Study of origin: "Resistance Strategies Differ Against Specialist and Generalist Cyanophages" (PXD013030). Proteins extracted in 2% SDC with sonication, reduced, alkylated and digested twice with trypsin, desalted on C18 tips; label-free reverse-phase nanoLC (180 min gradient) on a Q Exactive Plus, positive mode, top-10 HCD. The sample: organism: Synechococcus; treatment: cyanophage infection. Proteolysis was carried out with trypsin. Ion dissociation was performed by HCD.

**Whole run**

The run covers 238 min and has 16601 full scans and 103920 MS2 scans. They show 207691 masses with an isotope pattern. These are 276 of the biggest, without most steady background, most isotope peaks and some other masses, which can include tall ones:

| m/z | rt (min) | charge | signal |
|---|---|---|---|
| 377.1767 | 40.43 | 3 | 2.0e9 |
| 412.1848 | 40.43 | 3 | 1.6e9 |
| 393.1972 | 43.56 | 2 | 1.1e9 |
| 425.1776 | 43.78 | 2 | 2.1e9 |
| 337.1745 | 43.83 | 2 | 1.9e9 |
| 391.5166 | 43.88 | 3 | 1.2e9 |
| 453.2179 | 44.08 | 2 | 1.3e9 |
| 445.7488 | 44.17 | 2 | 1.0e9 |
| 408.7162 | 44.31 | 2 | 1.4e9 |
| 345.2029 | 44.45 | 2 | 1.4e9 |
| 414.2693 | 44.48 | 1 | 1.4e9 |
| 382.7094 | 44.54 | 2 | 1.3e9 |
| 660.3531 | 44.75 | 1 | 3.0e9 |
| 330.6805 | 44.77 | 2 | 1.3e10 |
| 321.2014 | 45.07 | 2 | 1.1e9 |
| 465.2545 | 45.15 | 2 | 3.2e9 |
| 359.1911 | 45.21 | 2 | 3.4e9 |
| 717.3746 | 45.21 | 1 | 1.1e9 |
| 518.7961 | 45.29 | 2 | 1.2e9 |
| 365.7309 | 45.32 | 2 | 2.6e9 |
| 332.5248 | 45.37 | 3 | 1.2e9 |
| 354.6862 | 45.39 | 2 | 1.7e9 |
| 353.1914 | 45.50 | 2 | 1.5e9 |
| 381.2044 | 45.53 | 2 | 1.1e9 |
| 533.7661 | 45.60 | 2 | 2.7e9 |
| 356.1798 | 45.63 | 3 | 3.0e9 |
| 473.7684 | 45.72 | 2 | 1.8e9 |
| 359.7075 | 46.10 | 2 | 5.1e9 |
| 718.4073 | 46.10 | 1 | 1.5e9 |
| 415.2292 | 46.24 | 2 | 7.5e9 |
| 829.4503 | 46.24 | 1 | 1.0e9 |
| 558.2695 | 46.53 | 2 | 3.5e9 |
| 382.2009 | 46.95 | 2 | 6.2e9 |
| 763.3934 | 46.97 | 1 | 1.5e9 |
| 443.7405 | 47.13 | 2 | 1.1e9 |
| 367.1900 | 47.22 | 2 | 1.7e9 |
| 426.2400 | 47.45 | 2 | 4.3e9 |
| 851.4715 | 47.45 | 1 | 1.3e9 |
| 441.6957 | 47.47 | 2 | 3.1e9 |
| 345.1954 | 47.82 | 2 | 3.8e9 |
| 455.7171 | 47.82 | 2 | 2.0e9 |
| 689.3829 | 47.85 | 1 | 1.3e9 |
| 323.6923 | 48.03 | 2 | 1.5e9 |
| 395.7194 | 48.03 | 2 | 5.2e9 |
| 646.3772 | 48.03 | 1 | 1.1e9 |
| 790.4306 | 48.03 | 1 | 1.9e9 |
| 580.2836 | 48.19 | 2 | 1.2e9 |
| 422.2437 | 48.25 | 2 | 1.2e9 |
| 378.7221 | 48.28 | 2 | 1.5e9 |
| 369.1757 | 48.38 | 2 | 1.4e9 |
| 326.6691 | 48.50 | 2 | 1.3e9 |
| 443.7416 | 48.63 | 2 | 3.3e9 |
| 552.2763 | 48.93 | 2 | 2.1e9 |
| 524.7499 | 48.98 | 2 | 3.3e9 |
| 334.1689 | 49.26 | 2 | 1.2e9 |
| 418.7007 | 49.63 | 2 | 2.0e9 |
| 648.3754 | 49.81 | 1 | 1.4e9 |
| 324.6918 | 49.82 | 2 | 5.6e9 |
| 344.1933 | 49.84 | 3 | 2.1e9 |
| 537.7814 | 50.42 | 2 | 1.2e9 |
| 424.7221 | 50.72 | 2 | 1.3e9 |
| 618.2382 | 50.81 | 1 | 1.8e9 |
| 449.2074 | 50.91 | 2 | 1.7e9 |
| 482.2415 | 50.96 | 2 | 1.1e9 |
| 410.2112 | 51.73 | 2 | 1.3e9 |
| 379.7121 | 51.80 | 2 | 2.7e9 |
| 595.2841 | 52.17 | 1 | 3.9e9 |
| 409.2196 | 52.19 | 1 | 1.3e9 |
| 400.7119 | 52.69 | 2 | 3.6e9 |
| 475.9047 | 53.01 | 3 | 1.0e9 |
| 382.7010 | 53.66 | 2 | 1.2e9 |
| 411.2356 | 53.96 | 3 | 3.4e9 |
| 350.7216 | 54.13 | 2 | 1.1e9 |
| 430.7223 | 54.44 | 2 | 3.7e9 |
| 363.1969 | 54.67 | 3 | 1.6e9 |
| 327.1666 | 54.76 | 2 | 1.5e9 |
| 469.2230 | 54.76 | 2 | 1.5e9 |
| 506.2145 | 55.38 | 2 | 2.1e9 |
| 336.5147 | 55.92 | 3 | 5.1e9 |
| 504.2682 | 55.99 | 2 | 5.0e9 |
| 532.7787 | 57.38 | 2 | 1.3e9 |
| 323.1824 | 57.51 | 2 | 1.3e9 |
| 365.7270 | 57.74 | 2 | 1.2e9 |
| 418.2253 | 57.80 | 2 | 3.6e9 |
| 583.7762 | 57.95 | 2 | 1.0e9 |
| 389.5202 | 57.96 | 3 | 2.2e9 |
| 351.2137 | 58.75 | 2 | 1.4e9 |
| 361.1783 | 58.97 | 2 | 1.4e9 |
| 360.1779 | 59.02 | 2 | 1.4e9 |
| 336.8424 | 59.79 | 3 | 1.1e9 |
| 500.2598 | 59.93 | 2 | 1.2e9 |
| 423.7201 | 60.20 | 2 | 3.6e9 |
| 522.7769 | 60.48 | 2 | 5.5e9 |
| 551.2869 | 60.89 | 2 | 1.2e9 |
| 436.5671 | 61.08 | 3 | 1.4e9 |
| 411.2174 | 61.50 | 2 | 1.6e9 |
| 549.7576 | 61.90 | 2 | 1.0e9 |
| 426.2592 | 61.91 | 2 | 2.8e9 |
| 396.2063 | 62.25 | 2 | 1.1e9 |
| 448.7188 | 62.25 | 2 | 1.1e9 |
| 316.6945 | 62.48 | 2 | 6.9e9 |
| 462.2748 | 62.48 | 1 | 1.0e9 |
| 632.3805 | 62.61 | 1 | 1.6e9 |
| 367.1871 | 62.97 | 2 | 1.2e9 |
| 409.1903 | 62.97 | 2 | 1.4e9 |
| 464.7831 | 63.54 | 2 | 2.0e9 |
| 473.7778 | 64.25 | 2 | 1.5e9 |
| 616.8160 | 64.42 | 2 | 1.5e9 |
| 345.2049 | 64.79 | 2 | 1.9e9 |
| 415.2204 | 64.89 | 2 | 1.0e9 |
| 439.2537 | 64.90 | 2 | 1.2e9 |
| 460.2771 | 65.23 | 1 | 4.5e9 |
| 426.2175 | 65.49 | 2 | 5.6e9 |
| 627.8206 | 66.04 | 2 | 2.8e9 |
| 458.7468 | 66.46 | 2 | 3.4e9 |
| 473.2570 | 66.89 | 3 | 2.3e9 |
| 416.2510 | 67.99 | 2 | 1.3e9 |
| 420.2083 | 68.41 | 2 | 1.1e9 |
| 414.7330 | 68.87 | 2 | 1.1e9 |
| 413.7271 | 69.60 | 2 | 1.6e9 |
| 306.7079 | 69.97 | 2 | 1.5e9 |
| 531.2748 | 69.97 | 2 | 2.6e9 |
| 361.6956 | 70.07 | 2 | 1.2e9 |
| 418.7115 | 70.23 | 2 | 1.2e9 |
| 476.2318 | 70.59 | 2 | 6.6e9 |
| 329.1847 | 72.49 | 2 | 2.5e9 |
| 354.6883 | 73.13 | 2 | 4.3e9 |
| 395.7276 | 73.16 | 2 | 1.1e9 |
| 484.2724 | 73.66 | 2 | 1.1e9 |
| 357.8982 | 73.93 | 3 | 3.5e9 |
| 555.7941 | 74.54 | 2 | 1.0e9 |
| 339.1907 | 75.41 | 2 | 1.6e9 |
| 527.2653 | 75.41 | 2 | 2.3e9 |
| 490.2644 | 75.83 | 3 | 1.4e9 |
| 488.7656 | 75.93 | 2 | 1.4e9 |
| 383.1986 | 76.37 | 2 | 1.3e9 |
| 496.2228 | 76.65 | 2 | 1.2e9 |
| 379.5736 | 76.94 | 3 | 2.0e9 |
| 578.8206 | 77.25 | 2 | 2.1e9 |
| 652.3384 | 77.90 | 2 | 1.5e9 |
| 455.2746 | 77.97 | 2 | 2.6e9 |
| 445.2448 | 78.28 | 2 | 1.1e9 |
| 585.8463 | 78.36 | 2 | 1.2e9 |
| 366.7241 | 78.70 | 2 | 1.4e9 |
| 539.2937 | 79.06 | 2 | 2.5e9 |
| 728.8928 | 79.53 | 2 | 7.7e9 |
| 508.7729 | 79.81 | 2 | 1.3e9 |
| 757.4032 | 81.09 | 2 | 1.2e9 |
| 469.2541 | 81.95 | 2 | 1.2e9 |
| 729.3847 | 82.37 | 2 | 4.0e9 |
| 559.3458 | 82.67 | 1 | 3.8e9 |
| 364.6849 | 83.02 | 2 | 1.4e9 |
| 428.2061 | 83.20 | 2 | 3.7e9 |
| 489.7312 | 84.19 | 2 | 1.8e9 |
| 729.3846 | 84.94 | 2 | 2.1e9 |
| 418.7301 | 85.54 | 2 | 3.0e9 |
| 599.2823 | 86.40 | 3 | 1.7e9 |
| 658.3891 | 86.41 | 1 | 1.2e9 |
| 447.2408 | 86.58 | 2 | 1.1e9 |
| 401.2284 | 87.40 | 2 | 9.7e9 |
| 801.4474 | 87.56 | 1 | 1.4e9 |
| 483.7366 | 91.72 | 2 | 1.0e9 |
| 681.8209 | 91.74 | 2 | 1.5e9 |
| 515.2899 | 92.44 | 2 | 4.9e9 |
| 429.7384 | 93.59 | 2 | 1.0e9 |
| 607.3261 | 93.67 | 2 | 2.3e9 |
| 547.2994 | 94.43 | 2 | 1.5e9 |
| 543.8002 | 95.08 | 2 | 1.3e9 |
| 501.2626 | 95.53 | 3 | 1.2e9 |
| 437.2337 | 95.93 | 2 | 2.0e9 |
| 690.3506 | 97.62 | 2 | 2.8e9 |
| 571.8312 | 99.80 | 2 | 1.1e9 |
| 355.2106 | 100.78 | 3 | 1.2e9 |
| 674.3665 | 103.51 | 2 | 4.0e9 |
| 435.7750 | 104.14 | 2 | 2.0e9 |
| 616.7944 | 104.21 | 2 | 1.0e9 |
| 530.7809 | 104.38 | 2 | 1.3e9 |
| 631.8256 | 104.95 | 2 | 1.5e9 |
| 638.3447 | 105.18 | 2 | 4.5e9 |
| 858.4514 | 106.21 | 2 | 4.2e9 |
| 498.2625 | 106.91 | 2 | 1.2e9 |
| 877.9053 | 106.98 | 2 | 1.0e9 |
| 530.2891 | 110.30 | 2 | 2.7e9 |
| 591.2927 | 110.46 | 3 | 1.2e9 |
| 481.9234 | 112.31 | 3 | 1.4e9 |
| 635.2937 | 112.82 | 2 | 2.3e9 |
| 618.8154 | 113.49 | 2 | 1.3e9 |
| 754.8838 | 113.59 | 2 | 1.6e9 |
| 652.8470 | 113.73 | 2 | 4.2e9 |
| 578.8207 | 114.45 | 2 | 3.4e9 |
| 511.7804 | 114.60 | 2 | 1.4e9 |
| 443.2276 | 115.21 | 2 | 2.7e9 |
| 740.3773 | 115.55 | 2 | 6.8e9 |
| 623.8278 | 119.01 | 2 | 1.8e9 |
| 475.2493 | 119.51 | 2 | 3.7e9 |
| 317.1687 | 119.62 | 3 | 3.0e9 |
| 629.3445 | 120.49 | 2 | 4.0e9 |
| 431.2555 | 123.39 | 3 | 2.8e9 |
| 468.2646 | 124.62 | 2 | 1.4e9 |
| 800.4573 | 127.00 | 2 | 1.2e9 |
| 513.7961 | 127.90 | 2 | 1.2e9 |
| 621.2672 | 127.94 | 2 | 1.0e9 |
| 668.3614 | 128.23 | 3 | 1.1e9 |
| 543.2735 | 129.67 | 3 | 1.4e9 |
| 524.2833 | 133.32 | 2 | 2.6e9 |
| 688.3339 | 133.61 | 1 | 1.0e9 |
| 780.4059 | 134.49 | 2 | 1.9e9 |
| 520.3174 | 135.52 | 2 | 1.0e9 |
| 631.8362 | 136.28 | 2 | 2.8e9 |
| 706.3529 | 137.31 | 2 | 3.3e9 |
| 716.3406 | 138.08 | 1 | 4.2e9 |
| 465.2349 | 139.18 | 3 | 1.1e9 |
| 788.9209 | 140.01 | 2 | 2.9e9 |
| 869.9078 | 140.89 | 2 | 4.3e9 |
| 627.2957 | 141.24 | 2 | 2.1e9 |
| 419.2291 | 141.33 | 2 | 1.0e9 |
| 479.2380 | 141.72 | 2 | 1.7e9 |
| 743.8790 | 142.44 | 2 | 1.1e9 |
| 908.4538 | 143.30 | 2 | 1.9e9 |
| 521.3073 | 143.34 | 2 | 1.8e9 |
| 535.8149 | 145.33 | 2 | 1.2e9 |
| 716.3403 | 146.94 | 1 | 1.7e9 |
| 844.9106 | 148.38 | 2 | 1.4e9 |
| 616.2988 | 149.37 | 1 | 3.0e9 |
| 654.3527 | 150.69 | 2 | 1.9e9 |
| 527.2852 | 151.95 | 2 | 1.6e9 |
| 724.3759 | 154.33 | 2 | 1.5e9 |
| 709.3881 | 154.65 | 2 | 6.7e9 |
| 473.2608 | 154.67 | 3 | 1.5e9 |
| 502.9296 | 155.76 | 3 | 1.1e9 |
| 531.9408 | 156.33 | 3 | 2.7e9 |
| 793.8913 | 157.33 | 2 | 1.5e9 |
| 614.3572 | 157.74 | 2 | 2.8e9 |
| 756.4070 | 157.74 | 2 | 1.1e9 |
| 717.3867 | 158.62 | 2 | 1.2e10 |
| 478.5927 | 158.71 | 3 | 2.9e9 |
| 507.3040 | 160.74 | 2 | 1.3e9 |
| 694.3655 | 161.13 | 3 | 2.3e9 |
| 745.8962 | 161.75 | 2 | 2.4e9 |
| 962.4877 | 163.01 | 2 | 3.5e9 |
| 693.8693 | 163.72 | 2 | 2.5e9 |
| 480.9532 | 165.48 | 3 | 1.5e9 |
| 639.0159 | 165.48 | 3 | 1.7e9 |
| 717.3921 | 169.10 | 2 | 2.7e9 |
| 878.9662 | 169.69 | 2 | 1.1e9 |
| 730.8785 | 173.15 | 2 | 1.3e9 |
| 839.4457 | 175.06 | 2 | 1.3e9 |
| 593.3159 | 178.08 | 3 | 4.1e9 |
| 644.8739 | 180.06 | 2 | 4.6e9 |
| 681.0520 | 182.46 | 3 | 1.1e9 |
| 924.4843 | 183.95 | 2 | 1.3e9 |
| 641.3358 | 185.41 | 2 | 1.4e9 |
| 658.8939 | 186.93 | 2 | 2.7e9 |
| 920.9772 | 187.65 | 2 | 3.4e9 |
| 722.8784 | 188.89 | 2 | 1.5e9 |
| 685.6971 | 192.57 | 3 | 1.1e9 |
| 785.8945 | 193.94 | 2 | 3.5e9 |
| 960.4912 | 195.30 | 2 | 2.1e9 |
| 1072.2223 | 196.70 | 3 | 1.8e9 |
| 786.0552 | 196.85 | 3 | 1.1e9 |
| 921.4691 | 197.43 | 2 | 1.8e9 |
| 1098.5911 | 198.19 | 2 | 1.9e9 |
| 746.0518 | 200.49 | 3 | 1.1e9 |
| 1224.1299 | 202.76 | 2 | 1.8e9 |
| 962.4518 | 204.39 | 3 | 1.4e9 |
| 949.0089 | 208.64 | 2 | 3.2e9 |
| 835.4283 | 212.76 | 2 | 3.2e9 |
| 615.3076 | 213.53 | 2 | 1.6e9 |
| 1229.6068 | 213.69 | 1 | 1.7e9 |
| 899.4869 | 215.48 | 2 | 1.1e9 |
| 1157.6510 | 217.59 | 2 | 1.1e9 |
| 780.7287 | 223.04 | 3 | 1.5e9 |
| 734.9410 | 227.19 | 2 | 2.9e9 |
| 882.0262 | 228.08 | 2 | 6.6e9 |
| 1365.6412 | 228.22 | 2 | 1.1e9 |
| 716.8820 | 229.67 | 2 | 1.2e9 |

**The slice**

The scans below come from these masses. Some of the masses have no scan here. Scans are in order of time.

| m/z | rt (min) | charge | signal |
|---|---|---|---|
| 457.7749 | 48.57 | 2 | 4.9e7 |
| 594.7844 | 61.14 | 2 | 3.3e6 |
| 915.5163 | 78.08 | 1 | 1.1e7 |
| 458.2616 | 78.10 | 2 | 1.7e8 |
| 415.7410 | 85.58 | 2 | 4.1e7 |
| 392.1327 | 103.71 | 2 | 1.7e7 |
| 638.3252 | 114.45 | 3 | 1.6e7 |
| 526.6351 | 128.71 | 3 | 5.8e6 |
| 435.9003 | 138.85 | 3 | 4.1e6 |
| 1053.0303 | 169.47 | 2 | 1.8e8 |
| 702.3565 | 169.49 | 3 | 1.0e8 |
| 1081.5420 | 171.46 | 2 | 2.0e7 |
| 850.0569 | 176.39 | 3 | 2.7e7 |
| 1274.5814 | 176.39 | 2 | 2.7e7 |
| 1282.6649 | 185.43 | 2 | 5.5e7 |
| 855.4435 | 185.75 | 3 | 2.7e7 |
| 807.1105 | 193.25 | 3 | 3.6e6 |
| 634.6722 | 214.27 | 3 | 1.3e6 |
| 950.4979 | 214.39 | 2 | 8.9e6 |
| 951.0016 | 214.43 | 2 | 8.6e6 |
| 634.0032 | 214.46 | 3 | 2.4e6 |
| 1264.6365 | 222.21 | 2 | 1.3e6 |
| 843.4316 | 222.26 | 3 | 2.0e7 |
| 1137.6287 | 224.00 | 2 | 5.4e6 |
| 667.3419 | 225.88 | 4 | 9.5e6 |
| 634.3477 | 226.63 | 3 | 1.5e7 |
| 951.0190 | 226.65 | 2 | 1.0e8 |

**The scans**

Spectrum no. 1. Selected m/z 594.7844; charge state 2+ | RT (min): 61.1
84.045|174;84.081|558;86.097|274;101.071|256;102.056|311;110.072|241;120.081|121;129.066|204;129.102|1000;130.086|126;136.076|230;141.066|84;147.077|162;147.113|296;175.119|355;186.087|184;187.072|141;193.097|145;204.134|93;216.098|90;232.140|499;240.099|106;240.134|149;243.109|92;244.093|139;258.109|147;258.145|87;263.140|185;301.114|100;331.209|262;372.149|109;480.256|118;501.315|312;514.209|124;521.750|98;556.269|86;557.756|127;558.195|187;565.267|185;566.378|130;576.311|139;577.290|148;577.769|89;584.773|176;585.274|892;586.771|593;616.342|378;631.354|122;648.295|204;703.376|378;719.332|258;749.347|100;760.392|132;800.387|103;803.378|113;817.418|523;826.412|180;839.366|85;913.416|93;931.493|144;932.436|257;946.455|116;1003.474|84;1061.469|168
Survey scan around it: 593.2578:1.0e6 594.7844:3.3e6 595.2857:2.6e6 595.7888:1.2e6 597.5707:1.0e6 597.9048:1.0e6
Likeliest peptide: AGGGENSDGLVGR
Assignment confidence: confident
Ions assigned:
ion	m/z
E-H2O immonium	84.05
L/I immonium	86.10
a2	101.07
E immonium	102.06
b2	129.07
y1	175.12
b3	186.09
y2	232.14
b4	243.11
int GGE	244.09
int GEN	301.11
y3	331.21
b5	372.15
y5	501.32
y11-H2O^2	521.75
y6	616.34
y7	703.38
y8-NH3	800.39
y8	817.42
y9	946.46
y10	1003.47

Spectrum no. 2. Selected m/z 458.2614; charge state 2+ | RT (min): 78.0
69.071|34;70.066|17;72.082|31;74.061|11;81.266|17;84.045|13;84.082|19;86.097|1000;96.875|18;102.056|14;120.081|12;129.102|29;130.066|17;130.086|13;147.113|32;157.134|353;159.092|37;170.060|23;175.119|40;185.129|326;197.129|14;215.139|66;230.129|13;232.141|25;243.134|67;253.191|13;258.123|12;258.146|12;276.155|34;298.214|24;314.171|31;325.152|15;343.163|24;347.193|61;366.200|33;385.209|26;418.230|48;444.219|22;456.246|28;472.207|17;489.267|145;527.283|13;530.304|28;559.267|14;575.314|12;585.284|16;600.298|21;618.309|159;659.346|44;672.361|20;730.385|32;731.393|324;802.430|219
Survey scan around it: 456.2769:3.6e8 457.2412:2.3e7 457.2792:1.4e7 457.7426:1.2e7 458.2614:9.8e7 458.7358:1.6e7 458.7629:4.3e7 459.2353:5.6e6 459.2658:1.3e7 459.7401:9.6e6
Likeliest peptide: IALEAAAEK
Assignment confidence: confident
Ions assigned:
ion	m/z
E-H2O immonium	84.05
K-NH3 immonium	84.08
L/I immonium	86.10
E immonium	102.06
y1-H2O	129.10
y1-NH3	130.09
y1	147.11
a2	157.13
b2	185.13
int LE-CO	215.14
int LE	243.13
y2-H2O	258.15
y2	276.16
b3	298.21
int ALE	314.17
int EAAA	343.16
y3	347.19
y7^2	366.20
int ALEA	385.21
y4	418.23
y5	489.27
y6-H2O	600.30
y6	618.31
y7	731.39
y8	802.43

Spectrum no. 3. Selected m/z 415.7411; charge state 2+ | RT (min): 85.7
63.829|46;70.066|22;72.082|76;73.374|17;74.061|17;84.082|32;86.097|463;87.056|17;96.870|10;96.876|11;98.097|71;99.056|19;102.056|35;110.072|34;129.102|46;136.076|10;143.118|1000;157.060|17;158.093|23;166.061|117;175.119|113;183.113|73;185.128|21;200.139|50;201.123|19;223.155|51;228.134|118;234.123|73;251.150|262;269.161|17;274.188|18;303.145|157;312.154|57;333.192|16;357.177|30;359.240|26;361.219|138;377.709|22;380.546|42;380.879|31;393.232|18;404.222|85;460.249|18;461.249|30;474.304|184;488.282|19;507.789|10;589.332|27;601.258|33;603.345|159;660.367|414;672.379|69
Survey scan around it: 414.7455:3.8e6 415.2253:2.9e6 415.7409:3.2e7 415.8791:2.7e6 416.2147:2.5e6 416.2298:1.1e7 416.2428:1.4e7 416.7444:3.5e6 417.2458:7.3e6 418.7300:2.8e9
Likeliest peptide: (+57.02)-LGEISVR
Assignment confidence: fairly confident
Ions assigned:
ion	m/z
V immonium	72.08
L/I immonium	86.10
E immonium	102.06
a1	143.12
y1-NH3	158.09
y1	175.12
int IS-H2O	183.11
a2	200.14
int IS	201.12
b2	228.13
y2	274.19
b3	357.18
y3	361.22
y4	474.30
y5	603.35
y6	660.37

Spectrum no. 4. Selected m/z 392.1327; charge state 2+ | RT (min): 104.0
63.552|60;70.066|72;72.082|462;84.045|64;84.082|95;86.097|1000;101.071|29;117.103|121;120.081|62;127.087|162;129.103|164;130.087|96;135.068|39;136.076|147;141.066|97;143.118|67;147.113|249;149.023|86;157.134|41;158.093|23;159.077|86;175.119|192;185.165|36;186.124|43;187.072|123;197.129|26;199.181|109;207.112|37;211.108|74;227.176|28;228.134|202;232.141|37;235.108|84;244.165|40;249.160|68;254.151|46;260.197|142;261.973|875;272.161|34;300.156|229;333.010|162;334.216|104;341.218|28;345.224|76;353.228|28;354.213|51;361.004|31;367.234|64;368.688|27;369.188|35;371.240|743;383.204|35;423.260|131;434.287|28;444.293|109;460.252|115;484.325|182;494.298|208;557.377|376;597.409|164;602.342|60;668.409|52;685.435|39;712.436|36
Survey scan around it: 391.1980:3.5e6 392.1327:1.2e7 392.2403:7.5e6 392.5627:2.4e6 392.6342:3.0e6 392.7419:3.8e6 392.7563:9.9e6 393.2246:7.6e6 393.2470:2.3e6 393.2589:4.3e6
Likeliest peptide: none found
Some peaks fit a peptide that may have been co-isolated: ADLIPVR [z=2] - y1 175.12, b2 187.07, b3 300.16, y3 371.24, y4 484.33, y5 597.41, y6 712.44

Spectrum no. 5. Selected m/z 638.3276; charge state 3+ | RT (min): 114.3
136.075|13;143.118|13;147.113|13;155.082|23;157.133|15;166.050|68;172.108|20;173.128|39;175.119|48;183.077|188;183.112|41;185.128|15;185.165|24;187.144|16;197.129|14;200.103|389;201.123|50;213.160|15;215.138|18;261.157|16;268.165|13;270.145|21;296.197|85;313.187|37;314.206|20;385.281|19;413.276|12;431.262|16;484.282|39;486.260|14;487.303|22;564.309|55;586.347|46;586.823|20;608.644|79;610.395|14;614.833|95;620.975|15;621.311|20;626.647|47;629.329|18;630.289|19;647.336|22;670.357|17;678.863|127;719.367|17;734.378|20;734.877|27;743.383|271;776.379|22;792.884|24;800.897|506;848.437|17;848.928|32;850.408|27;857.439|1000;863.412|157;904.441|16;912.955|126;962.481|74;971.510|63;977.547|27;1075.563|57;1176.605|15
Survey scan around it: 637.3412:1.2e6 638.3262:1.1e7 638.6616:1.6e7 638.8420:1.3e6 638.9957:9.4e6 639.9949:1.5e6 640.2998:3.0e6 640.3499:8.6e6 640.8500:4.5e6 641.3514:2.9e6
Likeliest peptide: AQLDEQTRPC(+57.02)NLAQLR
Assignment confidence: confident
Ions assigned:
ion	m/z
int LA-CO	157.13
a2	172.11
y1	175.12
b2-NH3	183.08
int LA	185.13
b2	200.10
b3	313.19
y8^2	486.26
y4	487.30
y9^2	564.31
y10^2	614.83
y11^2	678.86
y12-H2O^2	734.38
y12-NH3^2	734.88
y12^2	743.38
y13^2	800.90
y14-H2O^2	848.44
y14-NH3^2	848.93
y14^2	857.44
y15-NH3^2	912.96
y8	971.51

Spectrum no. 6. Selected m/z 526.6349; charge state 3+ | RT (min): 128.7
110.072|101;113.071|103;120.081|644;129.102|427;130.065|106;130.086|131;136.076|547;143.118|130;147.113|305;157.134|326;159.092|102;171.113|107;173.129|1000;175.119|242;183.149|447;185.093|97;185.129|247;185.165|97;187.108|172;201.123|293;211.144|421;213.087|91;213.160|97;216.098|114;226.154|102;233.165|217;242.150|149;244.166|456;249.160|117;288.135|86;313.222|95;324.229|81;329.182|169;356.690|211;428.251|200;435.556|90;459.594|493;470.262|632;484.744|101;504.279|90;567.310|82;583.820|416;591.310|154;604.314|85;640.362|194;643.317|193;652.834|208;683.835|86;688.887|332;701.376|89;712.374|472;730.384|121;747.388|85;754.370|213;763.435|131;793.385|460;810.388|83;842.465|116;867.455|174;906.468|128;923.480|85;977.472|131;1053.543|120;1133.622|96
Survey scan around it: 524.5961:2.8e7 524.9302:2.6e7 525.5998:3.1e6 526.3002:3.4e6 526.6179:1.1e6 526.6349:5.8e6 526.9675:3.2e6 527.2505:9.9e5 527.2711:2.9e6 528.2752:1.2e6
Likeliest peptide: SIPLIASYHTHLPK at M+1
Assignment confidence: fairly confident
Ions assigned:
ion	m/z
H immonium	110.07
y1-H2O	129.10
y1-NH3	130.09
Y immonium	136.08
y1	147.11
a2	173.13
b2	201.12
y2-H2O	226.15
y2	244.17
int IPL	324.23
y12^3	459.59
y10^2	583.82
y11^2	640.36
y12^2	688.89
y9	1053.54

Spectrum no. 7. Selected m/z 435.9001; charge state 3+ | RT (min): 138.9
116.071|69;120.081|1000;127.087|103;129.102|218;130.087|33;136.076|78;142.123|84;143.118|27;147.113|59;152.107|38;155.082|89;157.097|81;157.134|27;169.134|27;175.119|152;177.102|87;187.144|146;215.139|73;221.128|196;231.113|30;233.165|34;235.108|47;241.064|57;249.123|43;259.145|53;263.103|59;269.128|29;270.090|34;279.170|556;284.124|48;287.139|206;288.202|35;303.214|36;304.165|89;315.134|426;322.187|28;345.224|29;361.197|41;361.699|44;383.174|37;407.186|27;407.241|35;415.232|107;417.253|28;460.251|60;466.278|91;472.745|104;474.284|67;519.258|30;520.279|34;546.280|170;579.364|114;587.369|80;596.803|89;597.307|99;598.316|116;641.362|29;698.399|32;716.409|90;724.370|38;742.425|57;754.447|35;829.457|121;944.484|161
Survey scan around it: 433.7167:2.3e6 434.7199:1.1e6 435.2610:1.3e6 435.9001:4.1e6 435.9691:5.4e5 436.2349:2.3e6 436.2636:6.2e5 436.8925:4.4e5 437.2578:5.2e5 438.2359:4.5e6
Likeliest peptide: LTFDSYLYKR
Assignment confidence: confident
Ions assigned:
ion	m/z
F immonium	120.08
Y immonium	136.08
y1	175.12
a2	187.14
b2	215.14
y2	303.21
y6^2	415.23
y3	466.28
y7^2	472.75
y8^2	546.28
y4	579.36
y9^2	596.80
y9^2 iso1	597.31
y5	742.43
y6	829.46
y7	944.48

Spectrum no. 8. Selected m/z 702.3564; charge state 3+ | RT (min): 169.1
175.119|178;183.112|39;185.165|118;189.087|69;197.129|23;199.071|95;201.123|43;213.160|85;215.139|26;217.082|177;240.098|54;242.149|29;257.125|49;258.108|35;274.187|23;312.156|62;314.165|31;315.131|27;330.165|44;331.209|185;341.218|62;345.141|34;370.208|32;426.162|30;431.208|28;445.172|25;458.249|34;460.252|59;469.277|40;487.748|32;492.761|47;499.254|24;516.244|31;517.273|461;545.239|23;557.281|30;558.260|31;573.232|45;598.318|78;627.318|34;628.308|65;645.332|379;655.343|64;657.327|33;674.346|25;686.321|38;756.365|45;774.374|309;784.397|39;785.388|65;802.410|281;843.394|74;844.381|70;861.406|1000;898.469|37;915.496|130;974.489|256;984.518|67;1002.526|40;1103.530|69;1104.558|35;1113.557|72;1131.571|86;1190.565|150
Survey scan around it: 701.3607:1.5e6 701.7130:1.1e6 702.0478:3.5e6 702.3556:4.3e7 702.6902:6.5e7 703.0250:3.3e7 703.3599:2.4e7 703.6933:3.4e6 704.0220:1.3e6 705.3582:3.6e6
Likeliest peptide: VLQQEGFISEISEQGEGVR
Assignment confidence: confident
Ions assigned:
ion	m/z
y1	175.12
int IS-H2O	183.11
a2	185.17
int SE-CO	189.09
int SE-H2O	199.07
int IS	201.12
b2	213.16
int SE	217.08
int QE-H2O	240.10
int LQ	242.15
int QQ	257.13
int QE	258.11
y2	274.19
int ISE-H2O	312.16
y6-H2O^2	314.17
int QEG	315.13
int ISE	330.17
y3	331.21
b3	341.22
int SEQ	345.14
int LQQ	370.21
y8^2	431.21
y4	460.25
b4	469.28
y9^2	487.75
int LQQE	499.25
y5	517.27
b5	598.32
y6-H2O	627.32
y6-NH3	628.31
y6	645.33
b6	655.34
y7-H2O	756.37
y7	774.37
b7-H2O	784.40
b7-NH3	785.39
b7	802.41
y8-H2O	843.39
y8-NH3	844.38
y8	861.41
b8-NH3	898.47
b8	915.50
y9	974.49
b9-H2O	984.52
b9	1002.53
y10	1103.53
b10-H2O	1113.56
b10	1131.57
y11	1190.57

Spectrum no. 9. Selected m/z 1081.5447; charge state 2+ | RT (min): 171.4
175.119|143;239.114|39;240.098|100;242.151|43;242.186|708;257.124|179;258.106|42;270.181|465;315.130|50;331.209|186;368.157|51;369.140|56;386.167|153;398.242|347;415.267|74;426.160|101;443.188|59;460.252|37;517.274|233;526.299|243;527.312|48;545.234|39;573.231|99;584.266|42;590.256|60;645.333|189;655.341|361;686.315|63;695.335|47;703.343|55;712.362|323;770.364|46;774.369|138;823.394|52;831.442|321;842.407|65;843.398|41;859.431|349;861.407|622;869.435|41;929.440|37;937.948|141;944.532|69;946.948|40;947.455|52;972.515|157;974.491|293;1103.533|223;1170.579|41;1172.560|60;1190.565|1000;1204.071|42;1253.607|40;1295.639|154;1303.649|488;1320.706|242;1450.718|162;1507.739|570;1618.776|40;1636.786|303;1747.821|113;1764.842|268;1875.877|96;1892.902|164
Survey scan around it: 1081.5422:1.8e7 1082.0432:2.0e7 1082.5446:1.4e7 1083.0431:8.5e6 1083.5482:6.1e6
Compared with scan 8, the neutral mass is about 57.03 Da heavier. The peaks in common include scan 8's y4, y5, y6, y7, y8, y9, y10 and y11. Moved by the same mass: that scan's b2 to 270.18, b3 to 398.24, b4 to 526.30, b5 to 655.34, b6 to 712.36.
Likeliest peptide: (+57.02)-VLQQEGFISEISEQGEGVR
Assignment confidence: tentative
Ions assigned:
ion	m/z
y1	175.12
int QE-H2O	240.10
int LQ	242.15
a2	242.19
int QQ	257.12
int QE	258.11
b2	270.18
int QEG	315.13
y3	331.21
int QQE-H2O	368.16
int QQE	386.17
b3	398.24
int QQEG	443.19
y4	460.25
y5	517.27
b4	526.30
y6	645.33
b5	655.34
b6-NH3	695.34
b6	712.36
y7	774.37
a7	831.44
b7-NH3	842.41
y8-H2O	843.40
b7	859.43
y8	861.41
y17-H2O^2	937.95
y17^2	946.95
y17^2 iso1	947.46
b8	972.52
y9	974.49
y10	1103.53
b10-H2O	1170.58
y11-H2O	1172.56
y11	1190.57
y12	1303.65
y13	1450.72
y14	1507.74
y15-H2O	1618.78
y15	1636.79
y16-NH3	1747.82
y16	1764.84
y17-NH3	1875.88
y17	1892.90

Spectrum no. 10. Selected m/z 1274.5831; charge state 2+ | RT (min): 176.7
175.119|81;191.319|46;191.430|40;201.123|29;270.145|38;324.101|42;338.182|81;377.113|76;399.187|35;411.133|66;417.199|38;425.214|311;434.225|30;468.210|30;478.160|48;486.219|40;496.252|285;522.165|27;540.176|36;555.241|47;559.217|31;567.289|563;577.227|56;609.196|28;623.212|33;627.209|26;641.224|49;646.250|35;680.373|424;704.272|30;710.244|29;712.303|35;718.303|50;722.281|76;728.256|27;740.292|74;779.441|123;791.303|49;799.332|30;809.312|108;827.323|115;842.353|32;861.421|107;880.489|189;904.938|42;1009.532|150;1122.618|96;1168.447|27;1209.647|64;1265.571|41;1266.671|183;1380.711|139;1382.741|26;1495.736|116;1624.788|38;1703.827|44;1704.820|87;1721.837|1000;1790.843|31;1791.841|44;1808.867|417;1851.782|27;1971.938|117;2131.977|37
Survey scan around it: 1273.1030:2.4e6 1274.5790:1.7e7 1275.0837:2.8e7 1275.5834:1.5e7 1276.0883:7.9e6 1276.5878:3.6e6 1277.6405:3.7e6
Likeliest peptide: VTSEC(+57.02)YSPEDNGSLETVIAASYR
Assignment confidence: confident
Ions assigned:
ion	m/z
y1	175.12
b2	201.12
b3-H2O	270.15
int C(+57.02)Y	324.10
y2	338.18
int SEC(+57.02)	377.11
b4-H2O	399.19
int C(+57.02)YS	411.13
b4	417.20
y3	425.21
int TSEC(+57.02)	478.16
y4	496.25
int SEC(+57.02)Y	540.18
b5-H2O	559.22
y5	567.29
b5	577.23
y6	680.37
a6	712.30
b6-H2O	722.28
b6	740.29
y7	779.44
a7	799.33
b7-H2O	809.31
b7	827.32
y16^2	861.42
y8	880.49
y17^2	904.94
y9	1009.53
y10	1122.62
b10	1168.45
y11	1209.65
parent-H2O^2	1265.57
y12	1266.67
y13	1380.71
y14	1495.74
y15	1624.79
y16-H2O	1703.83
y16-NH3	1704.82
y16	1721.84
y17-H2O	1790.84
y17-NH3	1791.84
y17	1808.87
y18	1971.94
y19	2131.98

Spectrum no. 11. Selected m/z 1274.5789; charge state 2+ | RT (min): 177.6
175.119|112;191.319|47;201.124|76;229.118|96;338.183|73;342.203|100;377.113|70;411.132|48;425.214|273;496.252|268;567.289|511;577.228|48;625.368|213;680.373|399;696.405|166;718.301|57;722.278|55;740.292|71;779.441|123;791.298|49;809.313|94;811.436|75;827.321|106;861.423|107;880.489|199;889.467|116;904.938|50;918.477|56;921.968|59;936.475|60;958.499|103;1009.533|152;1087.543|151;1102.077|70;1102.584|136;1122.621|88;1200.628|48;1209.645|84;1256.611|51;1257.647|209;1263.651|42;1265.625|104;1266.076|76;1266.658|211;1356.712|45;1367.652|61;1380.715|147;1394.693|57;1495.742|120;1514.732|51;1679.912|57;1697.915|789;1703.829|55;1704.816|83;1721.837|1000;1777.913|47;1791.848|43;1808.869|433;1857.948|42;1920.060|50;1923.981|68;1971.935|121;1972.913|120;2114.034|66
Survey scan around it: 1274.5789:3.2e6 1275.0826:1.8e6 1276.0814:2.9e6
Same precursor as scan 10. Recurring here: scan 10's y11, y13, y14, y16, y16^2, y17, y17^2 and y18.
Likeliest peptide: VTSEC(+57.02)YSPEDNGSLETVIAASYR
Assignment confidence: confident
Ions assigned:
ion	m/z
y1	175.12
b2	201.12
y2	338.18
int SEC(+57.02)	377.11
int C(+57.02)YS	411.13
y3	425.21
y4	496.25
y5	567.29
b5	577.23
y6	680.37
b6-H2O	722.28
b6	740.29
y7	779.44
b7-H2O	809.31
b7	827.32
y16^2	861.42
y8	880.49
y17^2	904.94
y9	1009.53
y10	1122.62
y11	1209.65
parent-NH3^2	1266.08
y13	1380.72
y14	1495.74
y16-H2O	1703.83
y16-NH3	1704.82
y16	1721.84
y17-NH3	1791.85
y17	1808.87
y18	1971.94

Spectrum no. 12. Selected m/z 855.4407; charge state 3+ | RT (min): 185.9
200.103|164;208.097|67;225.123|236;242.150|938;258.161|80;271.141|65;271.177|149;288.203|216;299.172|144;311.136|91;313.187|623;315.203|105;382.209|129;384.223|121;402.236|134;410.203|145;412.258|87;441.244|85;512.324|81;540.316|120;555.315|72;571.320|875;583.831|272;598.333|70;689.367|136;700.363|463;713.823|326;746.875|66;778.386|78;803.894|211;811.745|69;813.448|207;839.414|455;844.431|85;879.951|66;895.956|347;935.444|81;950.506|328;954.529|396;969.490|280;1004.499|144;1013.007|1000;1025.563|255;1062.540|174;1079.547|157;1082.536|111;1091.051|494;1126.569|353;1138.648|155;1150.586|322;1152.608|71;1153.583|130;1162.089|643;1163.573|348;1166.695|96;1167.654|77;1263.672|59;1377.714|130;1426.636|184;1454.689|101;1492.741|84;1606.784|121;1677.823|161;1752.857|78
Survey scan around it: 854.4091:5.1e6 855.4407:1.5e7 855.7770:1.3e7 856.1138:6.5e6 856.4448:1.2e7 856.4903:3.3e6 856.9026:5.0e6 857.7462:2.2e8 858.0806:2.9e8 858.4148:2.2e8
Likeliest peptide: LQAAGVSFLANDNIAEHIEPGELR
Assignment confidence: confident
Ions assigned:
ion	m/z
int QA	200.10
b2-NH3	225.12
b2	242.15
int QAA	271.14
y2-NH3	271.18
y2	288.20
int LAN	299.17
b3	313.19
b4	384.22
b5	441.24
b6	540.32
y5	571.32
y12^2	689.37
y6	700.36
y13^2	746.88
y14^2	803.89
y7	813.45
y15^2	839.41
y16^2	895.96
y8	950.51
y17^2	969.49
y18-NH3^2	1004.50
y18^2	1013.01
y19^2	1062.54
y9	1079.55
y20-NH3^2	1082.54
y20^2	1091.05
y21^2	1126.57
y10	1150.59
y22-NH3^2	1153.58
y22^2	1162.09
y11	1263.67
y12	1377.71
y13	1492.74
y14	1606.78
y15	1677.82

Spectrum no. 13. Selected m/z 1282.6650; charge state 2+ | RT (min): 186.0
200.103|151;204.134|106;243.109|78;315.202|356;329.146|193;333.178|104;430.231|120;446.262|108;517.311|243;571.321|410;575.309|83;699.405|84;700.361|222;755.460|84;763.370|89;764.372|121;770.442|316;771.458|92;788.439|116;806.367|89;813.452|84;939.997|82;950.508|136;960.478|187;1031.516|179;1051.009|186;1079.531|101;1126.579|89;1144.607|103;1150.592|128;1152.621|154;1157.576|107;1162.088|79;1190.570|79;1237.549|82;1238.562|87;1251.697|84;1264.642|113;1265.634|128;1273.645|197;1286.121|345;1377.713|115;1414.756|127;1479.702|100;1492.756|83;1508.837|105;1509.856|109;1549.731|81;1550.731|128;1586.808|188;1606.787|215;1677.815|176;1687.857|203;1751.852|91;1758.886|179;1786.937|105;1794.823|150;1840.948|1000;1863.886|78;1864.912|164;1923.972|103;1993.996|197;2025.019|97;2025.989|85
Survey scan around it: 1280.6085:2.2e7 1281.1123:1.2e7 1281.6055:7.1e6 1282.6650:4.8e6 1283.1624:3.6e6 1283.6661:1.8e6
Same neutral mass as scan 12, at another charge and at about the same time. Shared peaks include that scan's y9, y10, y12, y13, y14, y15, y21^2 and y22^2.
Likeliest peptide: LQAAGVSFLANDNIAEHIEPGELR
Assignment confidence: confident
Ions assigned:
ion	m/z
int AAG	200.10
y5	571.32
y6	700.36
y7	813.45
y8	950.51
y17-H2O^2	960.48
y9	1079.53
y21^2	1126.58
y10	1150.59
y22^2	1162.09
parent-H2O^2	1273.65
y12	1377.71
b14	1414.76
y13	1492.76
y14	1606.79
y15	1677.82
b17	1751.85
b19	1994.00
y18	2025.02

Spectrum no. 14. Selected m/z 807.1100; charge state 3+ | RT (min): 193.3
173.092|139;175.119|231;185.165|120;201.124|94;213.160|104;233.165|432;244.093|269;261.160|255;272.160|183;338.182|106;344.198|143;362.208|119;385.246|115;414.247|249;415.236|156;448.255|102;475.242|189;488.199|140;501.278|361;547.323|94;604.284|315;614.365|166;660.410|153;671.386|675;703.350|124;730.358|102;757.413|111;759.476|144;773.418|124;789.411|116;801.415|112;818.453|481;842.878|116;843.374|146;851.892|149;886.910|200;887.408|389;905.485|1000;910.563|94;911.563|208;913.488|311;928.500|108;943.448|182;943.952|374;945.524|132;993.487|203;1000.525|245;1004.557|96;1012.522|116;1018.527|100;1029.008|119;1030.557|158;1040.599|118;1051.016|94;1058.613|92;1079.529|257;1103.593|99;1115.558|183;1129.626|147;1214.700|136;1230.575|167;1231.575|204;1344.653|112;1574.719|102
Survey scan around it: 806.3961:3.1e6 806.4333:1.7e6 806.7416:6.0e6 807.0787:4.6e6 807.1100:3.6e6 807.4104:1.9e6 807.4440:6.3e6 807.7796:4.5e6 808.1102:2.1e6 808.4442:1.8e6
Likeliest peptide: ENLPGVHVVLGVSNVSFGLSPAAR
Assignment confidence: confident
Ions assigned:
ion	m/z
y1	175.12
b2	244.09
y4	414.25
y5	501.28
y6	614.37
y7	671.39
b7-NH3	730.36
y8	818.45
y9	905.49
b9-NH3	928.50
b9	945.52
y10	1004.56
b10-H2O	1040.60
b10	1058.61
b12	1214.70

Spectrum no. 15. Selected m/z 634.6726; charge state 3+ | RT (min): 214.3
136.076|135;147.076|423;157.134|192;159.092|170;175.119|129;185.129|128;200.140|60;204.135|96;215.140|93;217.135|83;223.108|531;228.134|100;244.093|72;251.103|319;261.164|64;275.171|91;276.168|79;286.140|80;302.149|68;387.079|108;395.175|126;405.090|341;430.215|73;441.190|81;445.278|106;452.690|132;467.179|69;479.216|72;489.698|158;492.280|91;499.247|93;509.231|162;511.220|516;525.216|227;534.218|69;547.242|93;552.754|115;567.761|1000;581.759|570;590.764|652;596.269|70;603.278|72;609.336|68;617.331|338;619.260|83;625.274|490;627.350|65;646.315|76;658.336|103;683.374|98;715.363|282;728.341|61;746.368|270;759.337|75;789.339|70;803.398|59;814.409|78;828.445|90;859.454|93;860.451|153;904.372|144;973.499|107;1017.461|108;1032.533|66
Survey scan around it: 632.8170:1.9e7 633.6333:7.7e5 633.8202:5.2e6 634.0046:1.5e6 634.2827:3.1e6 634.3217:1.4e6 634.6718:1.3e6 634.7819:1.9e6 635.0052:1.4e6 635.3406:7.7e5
Likeliest peptide: ALDQALAMLNLEGN(+0.98)GLAGK at M+2
Assignment confidence: tentative
Ions assigned:
ion	m/z
a2	157.13
b2	185.13
y2	204.14
y3	275.17
y5	445.28
b5	499.25
y7	617.33
b7	683.37
y8	746.37
b8	814.41
y9	859.45
y9 iso1	860.45
y10	973.50

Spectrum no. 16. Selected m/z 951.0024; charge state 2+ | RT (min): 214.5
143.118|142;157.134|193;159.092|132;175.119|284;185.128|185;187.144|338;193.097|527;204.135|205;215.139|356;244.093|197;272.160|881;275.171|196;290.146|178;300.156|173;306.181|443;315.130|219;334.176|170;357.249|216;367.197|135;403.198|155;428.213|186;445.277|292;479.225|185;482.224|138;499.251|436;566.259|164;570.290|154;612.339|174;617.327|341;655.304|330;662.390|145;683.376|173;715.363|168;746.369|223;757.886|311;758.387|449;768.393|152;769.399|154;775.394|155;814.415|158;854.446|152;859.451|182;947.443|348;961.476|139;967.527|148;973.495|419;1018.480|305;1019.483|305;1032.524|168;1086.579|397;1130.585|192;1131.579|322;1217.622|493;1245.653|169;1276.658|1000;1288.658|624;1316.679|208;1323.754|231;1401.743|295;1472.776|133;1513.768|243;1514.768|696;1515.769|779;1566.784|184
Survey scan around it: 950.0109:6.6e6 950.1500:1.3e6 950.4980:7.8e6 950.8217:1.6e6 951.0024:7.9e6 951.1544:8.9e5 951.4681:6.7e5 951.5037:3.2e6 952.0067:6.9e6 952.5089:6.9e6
Likeliest peptide: ALDQALAMLNLEGN(+0.98)GLAGK at M+1
Assignment confidence: fairly confident
Ions assigned:
ion	m/z
a2	157.13
b2	185.13
y2	204.14
a3	272.16
y3	275.17
b3	300.16
int DQA	315.13
b4	428.21
y5	445.28
b5-NH3	482.22
b5	499.25
b6	612.34
y7	617.33
b7	683.38
y8	746.37
b8	814.42
y9	859.45
y10	973.50
y11	1086.58
y12	1217.62
y13	1288.66
y14	1401.74
y15	1472.78

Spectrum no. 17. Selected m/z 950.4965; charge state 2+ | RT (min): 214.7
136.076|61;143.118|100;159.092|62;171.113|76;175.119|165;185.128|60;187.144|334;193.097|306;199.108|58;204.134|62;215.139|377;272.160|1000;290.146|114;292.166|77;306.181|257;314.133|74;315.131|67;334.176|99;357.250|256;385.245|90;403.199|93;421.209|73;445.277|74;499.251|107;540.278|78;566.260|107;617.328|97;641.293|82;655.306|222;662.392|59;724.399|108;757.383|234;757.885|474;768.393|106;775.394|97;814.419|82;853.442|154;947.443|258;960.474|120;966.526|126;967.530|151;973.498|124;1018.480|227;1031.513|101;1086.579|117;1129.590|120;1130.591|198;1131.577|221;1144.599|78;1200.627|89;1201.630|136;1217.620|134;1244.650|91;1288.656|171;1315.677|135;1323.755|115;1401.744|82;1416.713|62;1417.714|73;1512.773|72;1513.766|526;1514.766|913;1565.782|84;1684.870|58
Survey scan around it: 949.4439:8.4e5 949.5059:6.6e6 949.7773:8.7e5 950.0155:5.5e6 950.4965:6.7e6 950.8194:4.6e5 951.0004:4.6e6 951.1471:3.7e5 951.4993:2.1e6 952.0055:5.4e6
Likeliest peptide: ALDQALAMLNLEGN(+0.98)GLAGK
Assignment confidence: fairly confident
Ions assigned:
ion	m/z
b2	185.13
y2	204.13
a3	272.16
int DQA	315.13
y5	445.28
b5	499.25
y7	617.33
b8	814.42
y10	973.50
y11	1086.58
y12	1217.62
y13	1288.66
y14	1401.74

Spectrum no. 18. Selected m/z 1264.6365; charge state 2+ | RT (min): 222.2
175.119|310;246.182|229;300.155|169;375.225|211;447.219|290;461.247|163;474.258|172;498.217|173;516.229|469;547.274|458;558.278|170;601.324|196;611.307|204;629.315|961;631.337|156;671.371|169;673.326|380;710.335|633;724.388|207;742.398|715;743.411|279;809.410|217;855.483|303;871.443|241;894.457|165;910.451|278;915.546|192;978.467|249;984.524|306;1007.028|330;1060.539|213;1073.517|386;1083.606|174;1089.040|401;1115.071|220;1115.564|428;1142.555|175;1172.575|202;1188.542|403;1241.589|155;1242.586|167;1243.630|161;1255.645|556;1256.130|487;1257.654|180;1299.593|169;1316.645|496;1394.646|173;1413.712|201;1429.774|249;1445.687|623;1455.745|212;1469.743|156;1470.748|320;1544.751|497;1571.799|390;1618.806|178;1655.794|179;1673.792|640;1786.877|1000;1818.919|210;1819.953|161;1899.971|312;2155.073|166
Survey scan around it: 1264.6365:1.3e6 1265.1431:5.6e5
Likeliest peptide: LADTDLILEVEKDYTVYGDEVK
Assignment confidence: confident
Ions assigned:
ion	m/z
y2	246.18
b3	300.16
y3	375.23
b5-H2O	498.22
b5	516.23
y5	547.27
a6	601.32
b6-H2O	611.31
b6	629.32
y6	710.34
b7-H2O	724.39
b7	742.40
y7	809.41
b8	855.48
y8	910.45
b9	984.52
y17^2	1007.03
y9	1073.52
b10	1083.61
y19^2	1115.07
y19^2 iso1	1115.56
y20^2	1172.58
y10	1188.54
parent-H2O^2	1255.65
parent-NH3^2	1256.13
y11	1316.65
y12	1445.69
b13	1455.75
y13	1544.75
b14	1618.81
y14-H2O	1655.79
y14	1673.79
y15	1786.88
b16	1818.92
y16	1899.97

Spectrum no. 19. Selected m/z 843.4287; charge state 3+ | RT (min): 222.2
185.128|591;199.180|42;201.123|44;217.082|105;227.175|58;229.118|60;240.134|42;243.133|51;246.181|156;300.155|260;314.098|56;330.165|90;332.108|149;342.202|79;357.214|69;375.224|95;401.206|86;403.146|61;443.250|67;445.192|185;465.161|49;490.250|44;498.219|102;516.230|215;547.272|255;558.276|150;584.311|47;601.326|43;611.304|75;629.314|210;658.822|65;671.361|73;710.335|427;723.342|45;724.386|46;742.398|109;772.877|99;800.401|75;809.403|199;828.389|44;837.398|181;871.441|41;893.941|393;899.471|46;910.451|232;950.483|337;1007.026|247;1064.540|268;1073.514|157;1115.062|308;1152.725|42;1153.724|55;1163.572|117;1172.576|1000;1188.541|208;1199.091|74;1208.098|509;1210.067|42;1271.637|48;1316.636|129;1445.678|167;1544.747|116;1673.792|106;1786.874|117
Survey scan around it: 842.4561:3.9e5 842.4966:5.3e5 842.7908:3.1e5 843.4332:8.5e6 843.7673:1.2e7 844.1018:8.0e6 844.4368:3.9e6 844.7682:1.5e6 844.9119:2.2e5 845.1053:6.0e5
Same neutral mass as scan 18, in a different charge state and at about the same time. Recurring here: scan 18's y11, y12, y13, y14, y15, y17^2, y19^2 and y20^2.
Likeliest peptide: LADTDLILEVEKDYTVYGDEVK
Assignment confidence: confident
Ions assigned:
ion	m/z
b2	185.13
int LI-CO	199.18
int TV	201.12
int DT	217.08
int LI	227.18
int DL	229.12
int LE	243.13
y2	246.18
b3	300.16
int DTD-H2O	314.10
int TDL	330.17
int DTD	332.11
int DLI	342.20
y3-H2O	357.21
y3	375.22
b4	401.21
int ADTD	403.15
int TDLI	443.25
int DTDL	445.19
int YGDE	465.16
y4	490.25
b5-H2O	498.22
b5	516.23
y5	547.27
b6-H2O	611.30
b6	629.31
y11^2	658.82
y6	710.34
y12^2	723.34
b7-H2O	724.39
b7	742.40
y13^2	772.88
y7	809.40
y14-H2O^2	828.39
y14^2	837.40
y15^2	893.94
y8	910.45
y16^2	950.48
y17^2	1007.03
y18^2	1064.54
y9	1073.51
y19^2	1115.06
y20-H2O^2	1163.57
y20^2	1172.58
y10	1188.54
y21-H2O^2	1199.09
y21^2	1208.10
y11	1316.64
y12	1445.68
y13	1544.75
y14	1673.79
y15	1786.87

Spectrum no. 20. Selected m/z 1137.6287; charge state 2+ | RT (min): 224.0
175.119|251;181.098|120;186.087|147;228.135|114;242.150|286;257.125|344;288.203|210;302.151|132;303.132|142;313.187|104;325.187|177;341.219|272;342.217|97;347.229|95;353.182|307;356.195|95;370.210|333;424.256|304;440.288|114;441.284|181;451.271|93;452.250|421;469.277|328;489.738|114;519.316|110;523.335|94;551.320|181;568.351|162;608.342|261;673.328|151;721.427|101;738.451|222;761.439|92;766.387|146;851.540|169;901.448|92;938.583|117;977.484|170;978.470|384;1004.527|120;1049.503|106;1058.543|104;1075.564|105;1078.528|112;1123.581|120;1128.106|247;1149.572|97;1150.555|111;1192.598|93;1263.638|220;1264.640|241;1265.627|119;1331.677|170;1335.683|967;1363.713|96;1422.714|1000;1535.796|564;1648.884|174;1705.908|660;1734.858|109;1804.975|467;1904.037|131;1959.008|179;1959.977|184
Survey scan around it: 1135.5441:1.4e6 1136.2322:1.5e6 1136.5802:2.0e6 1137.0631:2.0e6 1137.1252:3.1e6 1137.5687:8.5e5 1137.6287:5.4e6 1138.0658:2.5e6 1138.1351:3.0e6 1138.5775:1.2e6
Likeliest peptide: QGALVVGLLSPYANEELTASLK at M+1
Assignment confidence: confident
Ions assigned:
ion	m/z
b2	186.09
int GAL	242.15
b3	257.13
int GALV	341.22
a4	342.22
y3	347.23
b4-NH3	353.18
b4	370.21
a5	441.28
b5-H2O	451.27
b5-NH3	452.25
b5	469.28
y5	519.32
b6-NH3	551.32
b6	568.35
b7-NH3	608.34
b8-NH3	721.43
b8	738.45
y7	761.44
b9	851.54
y9	1004.53
y10-NH3	1058.54
y10	1075.56
y12	1335.68
y13	1422.71
y14	1535.80
y15	1648.88
y16	1705.91
y17	1804.98
y18	1904.04

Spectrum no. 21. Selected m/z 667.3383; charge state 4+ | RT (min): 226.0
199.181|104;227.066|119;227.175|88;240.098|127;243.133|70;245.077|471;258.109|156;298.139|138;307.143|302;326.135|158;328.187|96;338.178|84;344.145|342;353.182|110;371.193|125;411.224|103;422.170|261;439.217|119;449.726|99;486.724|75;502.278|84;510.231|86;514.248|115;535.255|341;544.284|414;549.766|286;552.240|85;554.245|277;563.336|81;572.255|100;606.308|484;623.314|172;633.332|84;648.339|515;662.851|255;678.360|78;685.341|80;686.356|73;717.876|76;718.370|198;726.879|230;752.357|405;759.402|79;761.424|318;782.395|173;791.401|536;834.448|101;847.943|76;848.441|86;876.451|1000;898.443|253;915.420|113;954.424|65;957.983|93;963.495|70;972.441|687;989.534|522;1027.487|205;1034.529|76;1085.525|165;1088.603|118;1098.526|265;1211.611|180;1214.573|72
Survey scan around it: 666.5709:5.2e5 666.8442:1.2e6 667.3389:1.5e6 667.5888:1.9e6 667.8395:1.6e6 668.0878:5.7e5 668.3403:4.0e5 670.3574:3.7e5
Likeliest peptide: TVHN(+0.98)GIEYGIEQILAEGYDLM(+15.99)KR
Assignment confidence: fairly confident
Ions assigned:
ion	m/z
int IL-CO	199.18
int IL	227.18
int EQ-H2O	240.10
int IE	243.13
int EQ	258.11
int IEQ-H2O	353.18
int IEQ	371.19
y7^2	449.73
b9^2	486.72
b5	510.23
y8^2	514.25
y9^2	549.77
y4	563.34
y10^2	606.31
b6	623.31
y11^2	662.85
y5	678.36
y12-H2O^2	717.88
y12-NH3^2	718.37
y12^2	726.88
b7	752.36
y13-CH4SO^2	759.40
y13-H2O^2	782.40
y13^2	791.40
y7-CH4SO	834.45
y14^2	847.94
y14^2 iso1	848.44
y15^2	876.45
y7	898.44
b8	915.42
b9-H2O	954.42
y16^2	957.98
y8-CH4SO	963.50
b9	972.44
y8	1027.49
y9-CH4SO	1034.53
b10	1085.53
y9	1098.53
y10	1211.61
b11	1214.57

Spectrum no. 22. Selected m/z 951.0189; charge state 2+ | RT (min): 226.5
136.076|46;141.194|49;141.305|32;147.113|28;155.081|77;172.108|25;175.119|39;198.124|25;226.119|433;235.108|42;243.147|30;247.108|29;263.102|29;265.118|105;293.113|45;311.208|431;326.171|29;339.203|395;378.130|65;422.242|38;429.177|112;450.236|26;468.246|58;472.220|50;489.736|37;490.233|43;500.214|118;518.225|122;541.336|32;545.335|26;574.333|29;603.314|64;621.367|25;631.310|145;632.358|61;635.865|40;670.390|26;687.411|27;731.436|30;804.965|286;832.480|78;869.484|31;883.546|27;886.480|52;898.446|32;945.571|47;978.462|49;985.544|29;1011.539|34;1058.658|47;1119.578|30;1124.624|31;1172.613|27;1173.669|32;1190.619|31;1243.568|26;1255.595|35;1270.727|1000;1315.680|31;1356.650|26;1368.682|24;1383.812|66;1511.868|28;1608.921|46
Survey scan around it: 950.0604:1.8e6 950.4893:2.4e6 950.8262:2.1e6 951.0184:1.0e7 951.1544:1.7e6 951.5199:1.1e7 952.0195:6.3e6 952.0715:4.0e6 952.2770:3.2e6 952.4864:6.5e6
Likeliest peptide: EYPGAIPDLLTVSGDLIK
Assignment confidence: confident
Ions assigned:
ion	m/z
Y immonium	136.08
y1	147.11
int PG	155.08
int PGA	226.12
a2	265.12
b2	293.11
int IPD	326.17
int PGAI	339.20
b4-H2O	429.18
a5	490.23
b5-H2O	500.21
b5	518.23
y5	545.34
a6	603.31
b6	631.31
y6	632.36
y12^2	635.87
y7	731.44
y16^2	804.97
y8	832.48
y9	945.57
y10	1058.66
y11	1173.67
y12	1270.73
y13	1383.81
y15	1511.87
y16	1608.92

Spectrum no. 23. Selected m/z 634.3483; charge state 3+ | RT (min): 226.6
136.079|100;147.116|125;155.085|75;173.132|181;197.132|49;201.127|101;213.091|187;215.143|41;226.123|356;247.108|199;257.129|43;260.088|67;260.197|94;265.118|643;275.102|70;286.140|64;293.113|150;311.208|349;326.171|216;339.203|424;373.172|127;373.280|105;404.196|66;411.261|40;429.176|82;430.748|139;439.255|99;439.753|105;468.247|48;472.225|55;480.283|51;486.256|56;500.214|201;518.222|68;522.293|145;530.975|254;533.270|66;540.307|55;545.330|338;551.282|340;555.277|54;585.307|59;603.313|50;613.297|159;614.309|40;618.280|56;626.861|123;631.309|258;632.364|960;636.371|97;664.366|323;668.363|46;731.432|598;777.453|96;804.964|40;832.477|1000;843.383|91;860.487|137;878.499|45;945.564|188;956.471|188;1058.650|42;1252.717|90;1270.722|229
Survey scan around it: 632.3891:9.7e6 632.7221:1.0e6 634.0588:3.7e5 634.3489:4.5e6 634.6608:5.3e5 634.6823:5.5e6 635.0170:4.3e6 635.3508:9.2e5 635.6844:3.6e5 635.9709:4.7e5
Same neutral mass as scan 22, at another charge and at about the same time. The peaks in common include scan 22's y5, y6, y7, y8, y9, y10, y12 and y16^2.
Likeliest peptide: EYPGAIPDLLTVSGDLIK
Assignment confidence: confident
Ions assigned:
ion	m/z
Y immonium	136.08
int SGD	260.09
y2	260.20
a2	265.12
b2-H2O	275.10
int GDL	286.14
b2	293.11
int IPD	326.17
int PGAI	339.20
int SGDL	373.17
y3	373.28
b4-H2O	429.18
int IPDL	439.26
b5-H2O	500.21
b5	518.22
int PDLLT	540.31
y5	545.33
int PGAIPD	551.28
a6	603.31
b6-H2O	613.30
y12-H2O^2	626.86
b6	631.31
y6	632.36
y7	731.43
y16^2	804.96
y8	832.48
b8	843.38
y9	945.56
b9	956.47
y10	1058.65
y12-H2O	1252.72
y12	1270.72

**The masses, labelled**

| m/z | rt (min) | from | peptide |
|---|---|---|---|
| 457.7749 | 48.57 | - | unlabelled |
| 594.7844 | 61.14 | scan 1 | AGGGENSDGLVGR |
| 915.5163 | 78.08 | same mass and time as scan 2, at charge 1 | IALEAAAEK |
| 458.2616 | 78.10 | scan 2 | IALEAAAEK |
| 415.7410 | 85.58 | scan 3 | (+57.02)-LGEISVR |
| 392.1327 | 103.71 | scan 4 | unlabelled |
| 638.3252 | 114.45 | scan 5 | AQLDEQTRPC(+57.02)NLAQLR |
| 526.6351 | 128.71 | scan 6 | SIPLIASYHTHLPK at M+1 |
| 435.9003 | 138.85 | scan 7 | LTFDSYLYKR |
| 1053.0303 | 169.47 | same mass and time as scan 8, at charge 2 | VLQQEGFISEISEQGEGVR |
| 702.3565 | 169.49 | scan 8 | VLQQEGFISEISEQGEGVR |
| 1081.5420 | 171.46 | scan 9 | (+57.02)-VLQQEGFISEISEQGEGVR (uncertain) |
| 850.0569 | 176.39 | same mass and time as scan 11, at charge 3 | VTSEC(+57.02)YSPEDNGSLETVIAASYR |
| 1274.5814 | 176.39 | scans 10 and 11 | VTSEC(+57.02)YSPEDNGSLETVIAASYR |
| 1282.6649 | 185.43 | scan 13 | LQAAGVSFLANDNIAEHIEPGELR |
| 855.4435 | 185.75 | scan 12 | LQAAGVSFLANDNIAEHIEPGELR |
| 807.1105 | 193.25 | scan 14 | ENLPGVHVVLGVSNVSFGLSPAAR |
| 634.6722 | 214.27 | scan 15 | ALDQALAMLNLEGN(+0.98)GLAGK at M+2 (uncertain) |
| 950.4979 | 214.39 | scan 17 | ALDQALAMLNLEGN(+0.98)GLAGK |
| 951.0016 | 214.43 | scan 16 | ALDQALAMLNLEGN(+0.98)GLAGK at M+1 |
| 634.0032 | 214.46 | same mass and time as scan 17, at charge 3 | ALDQALAMLNLEGN(+0.98)GLAGK |
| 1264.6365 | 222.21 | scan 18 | LADTDLILEVEKDYTVYGDEVK |
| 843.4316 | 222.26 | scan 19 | LADTDLILEVEKDYTVYGDEVK |
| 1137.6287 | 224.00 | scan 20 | QGALVVGLLSPYANEELTASLK at M+1 |
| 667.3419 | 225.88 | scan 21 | TVHN(+0.98)GIEYGIEQILAEGYDLM(+15.99)KR |
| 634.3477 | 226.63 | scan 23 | EYPGAIPDLLTVSGDLIK |
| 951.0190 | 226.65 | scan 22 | EYPGAIPDLLTVSGDLIK |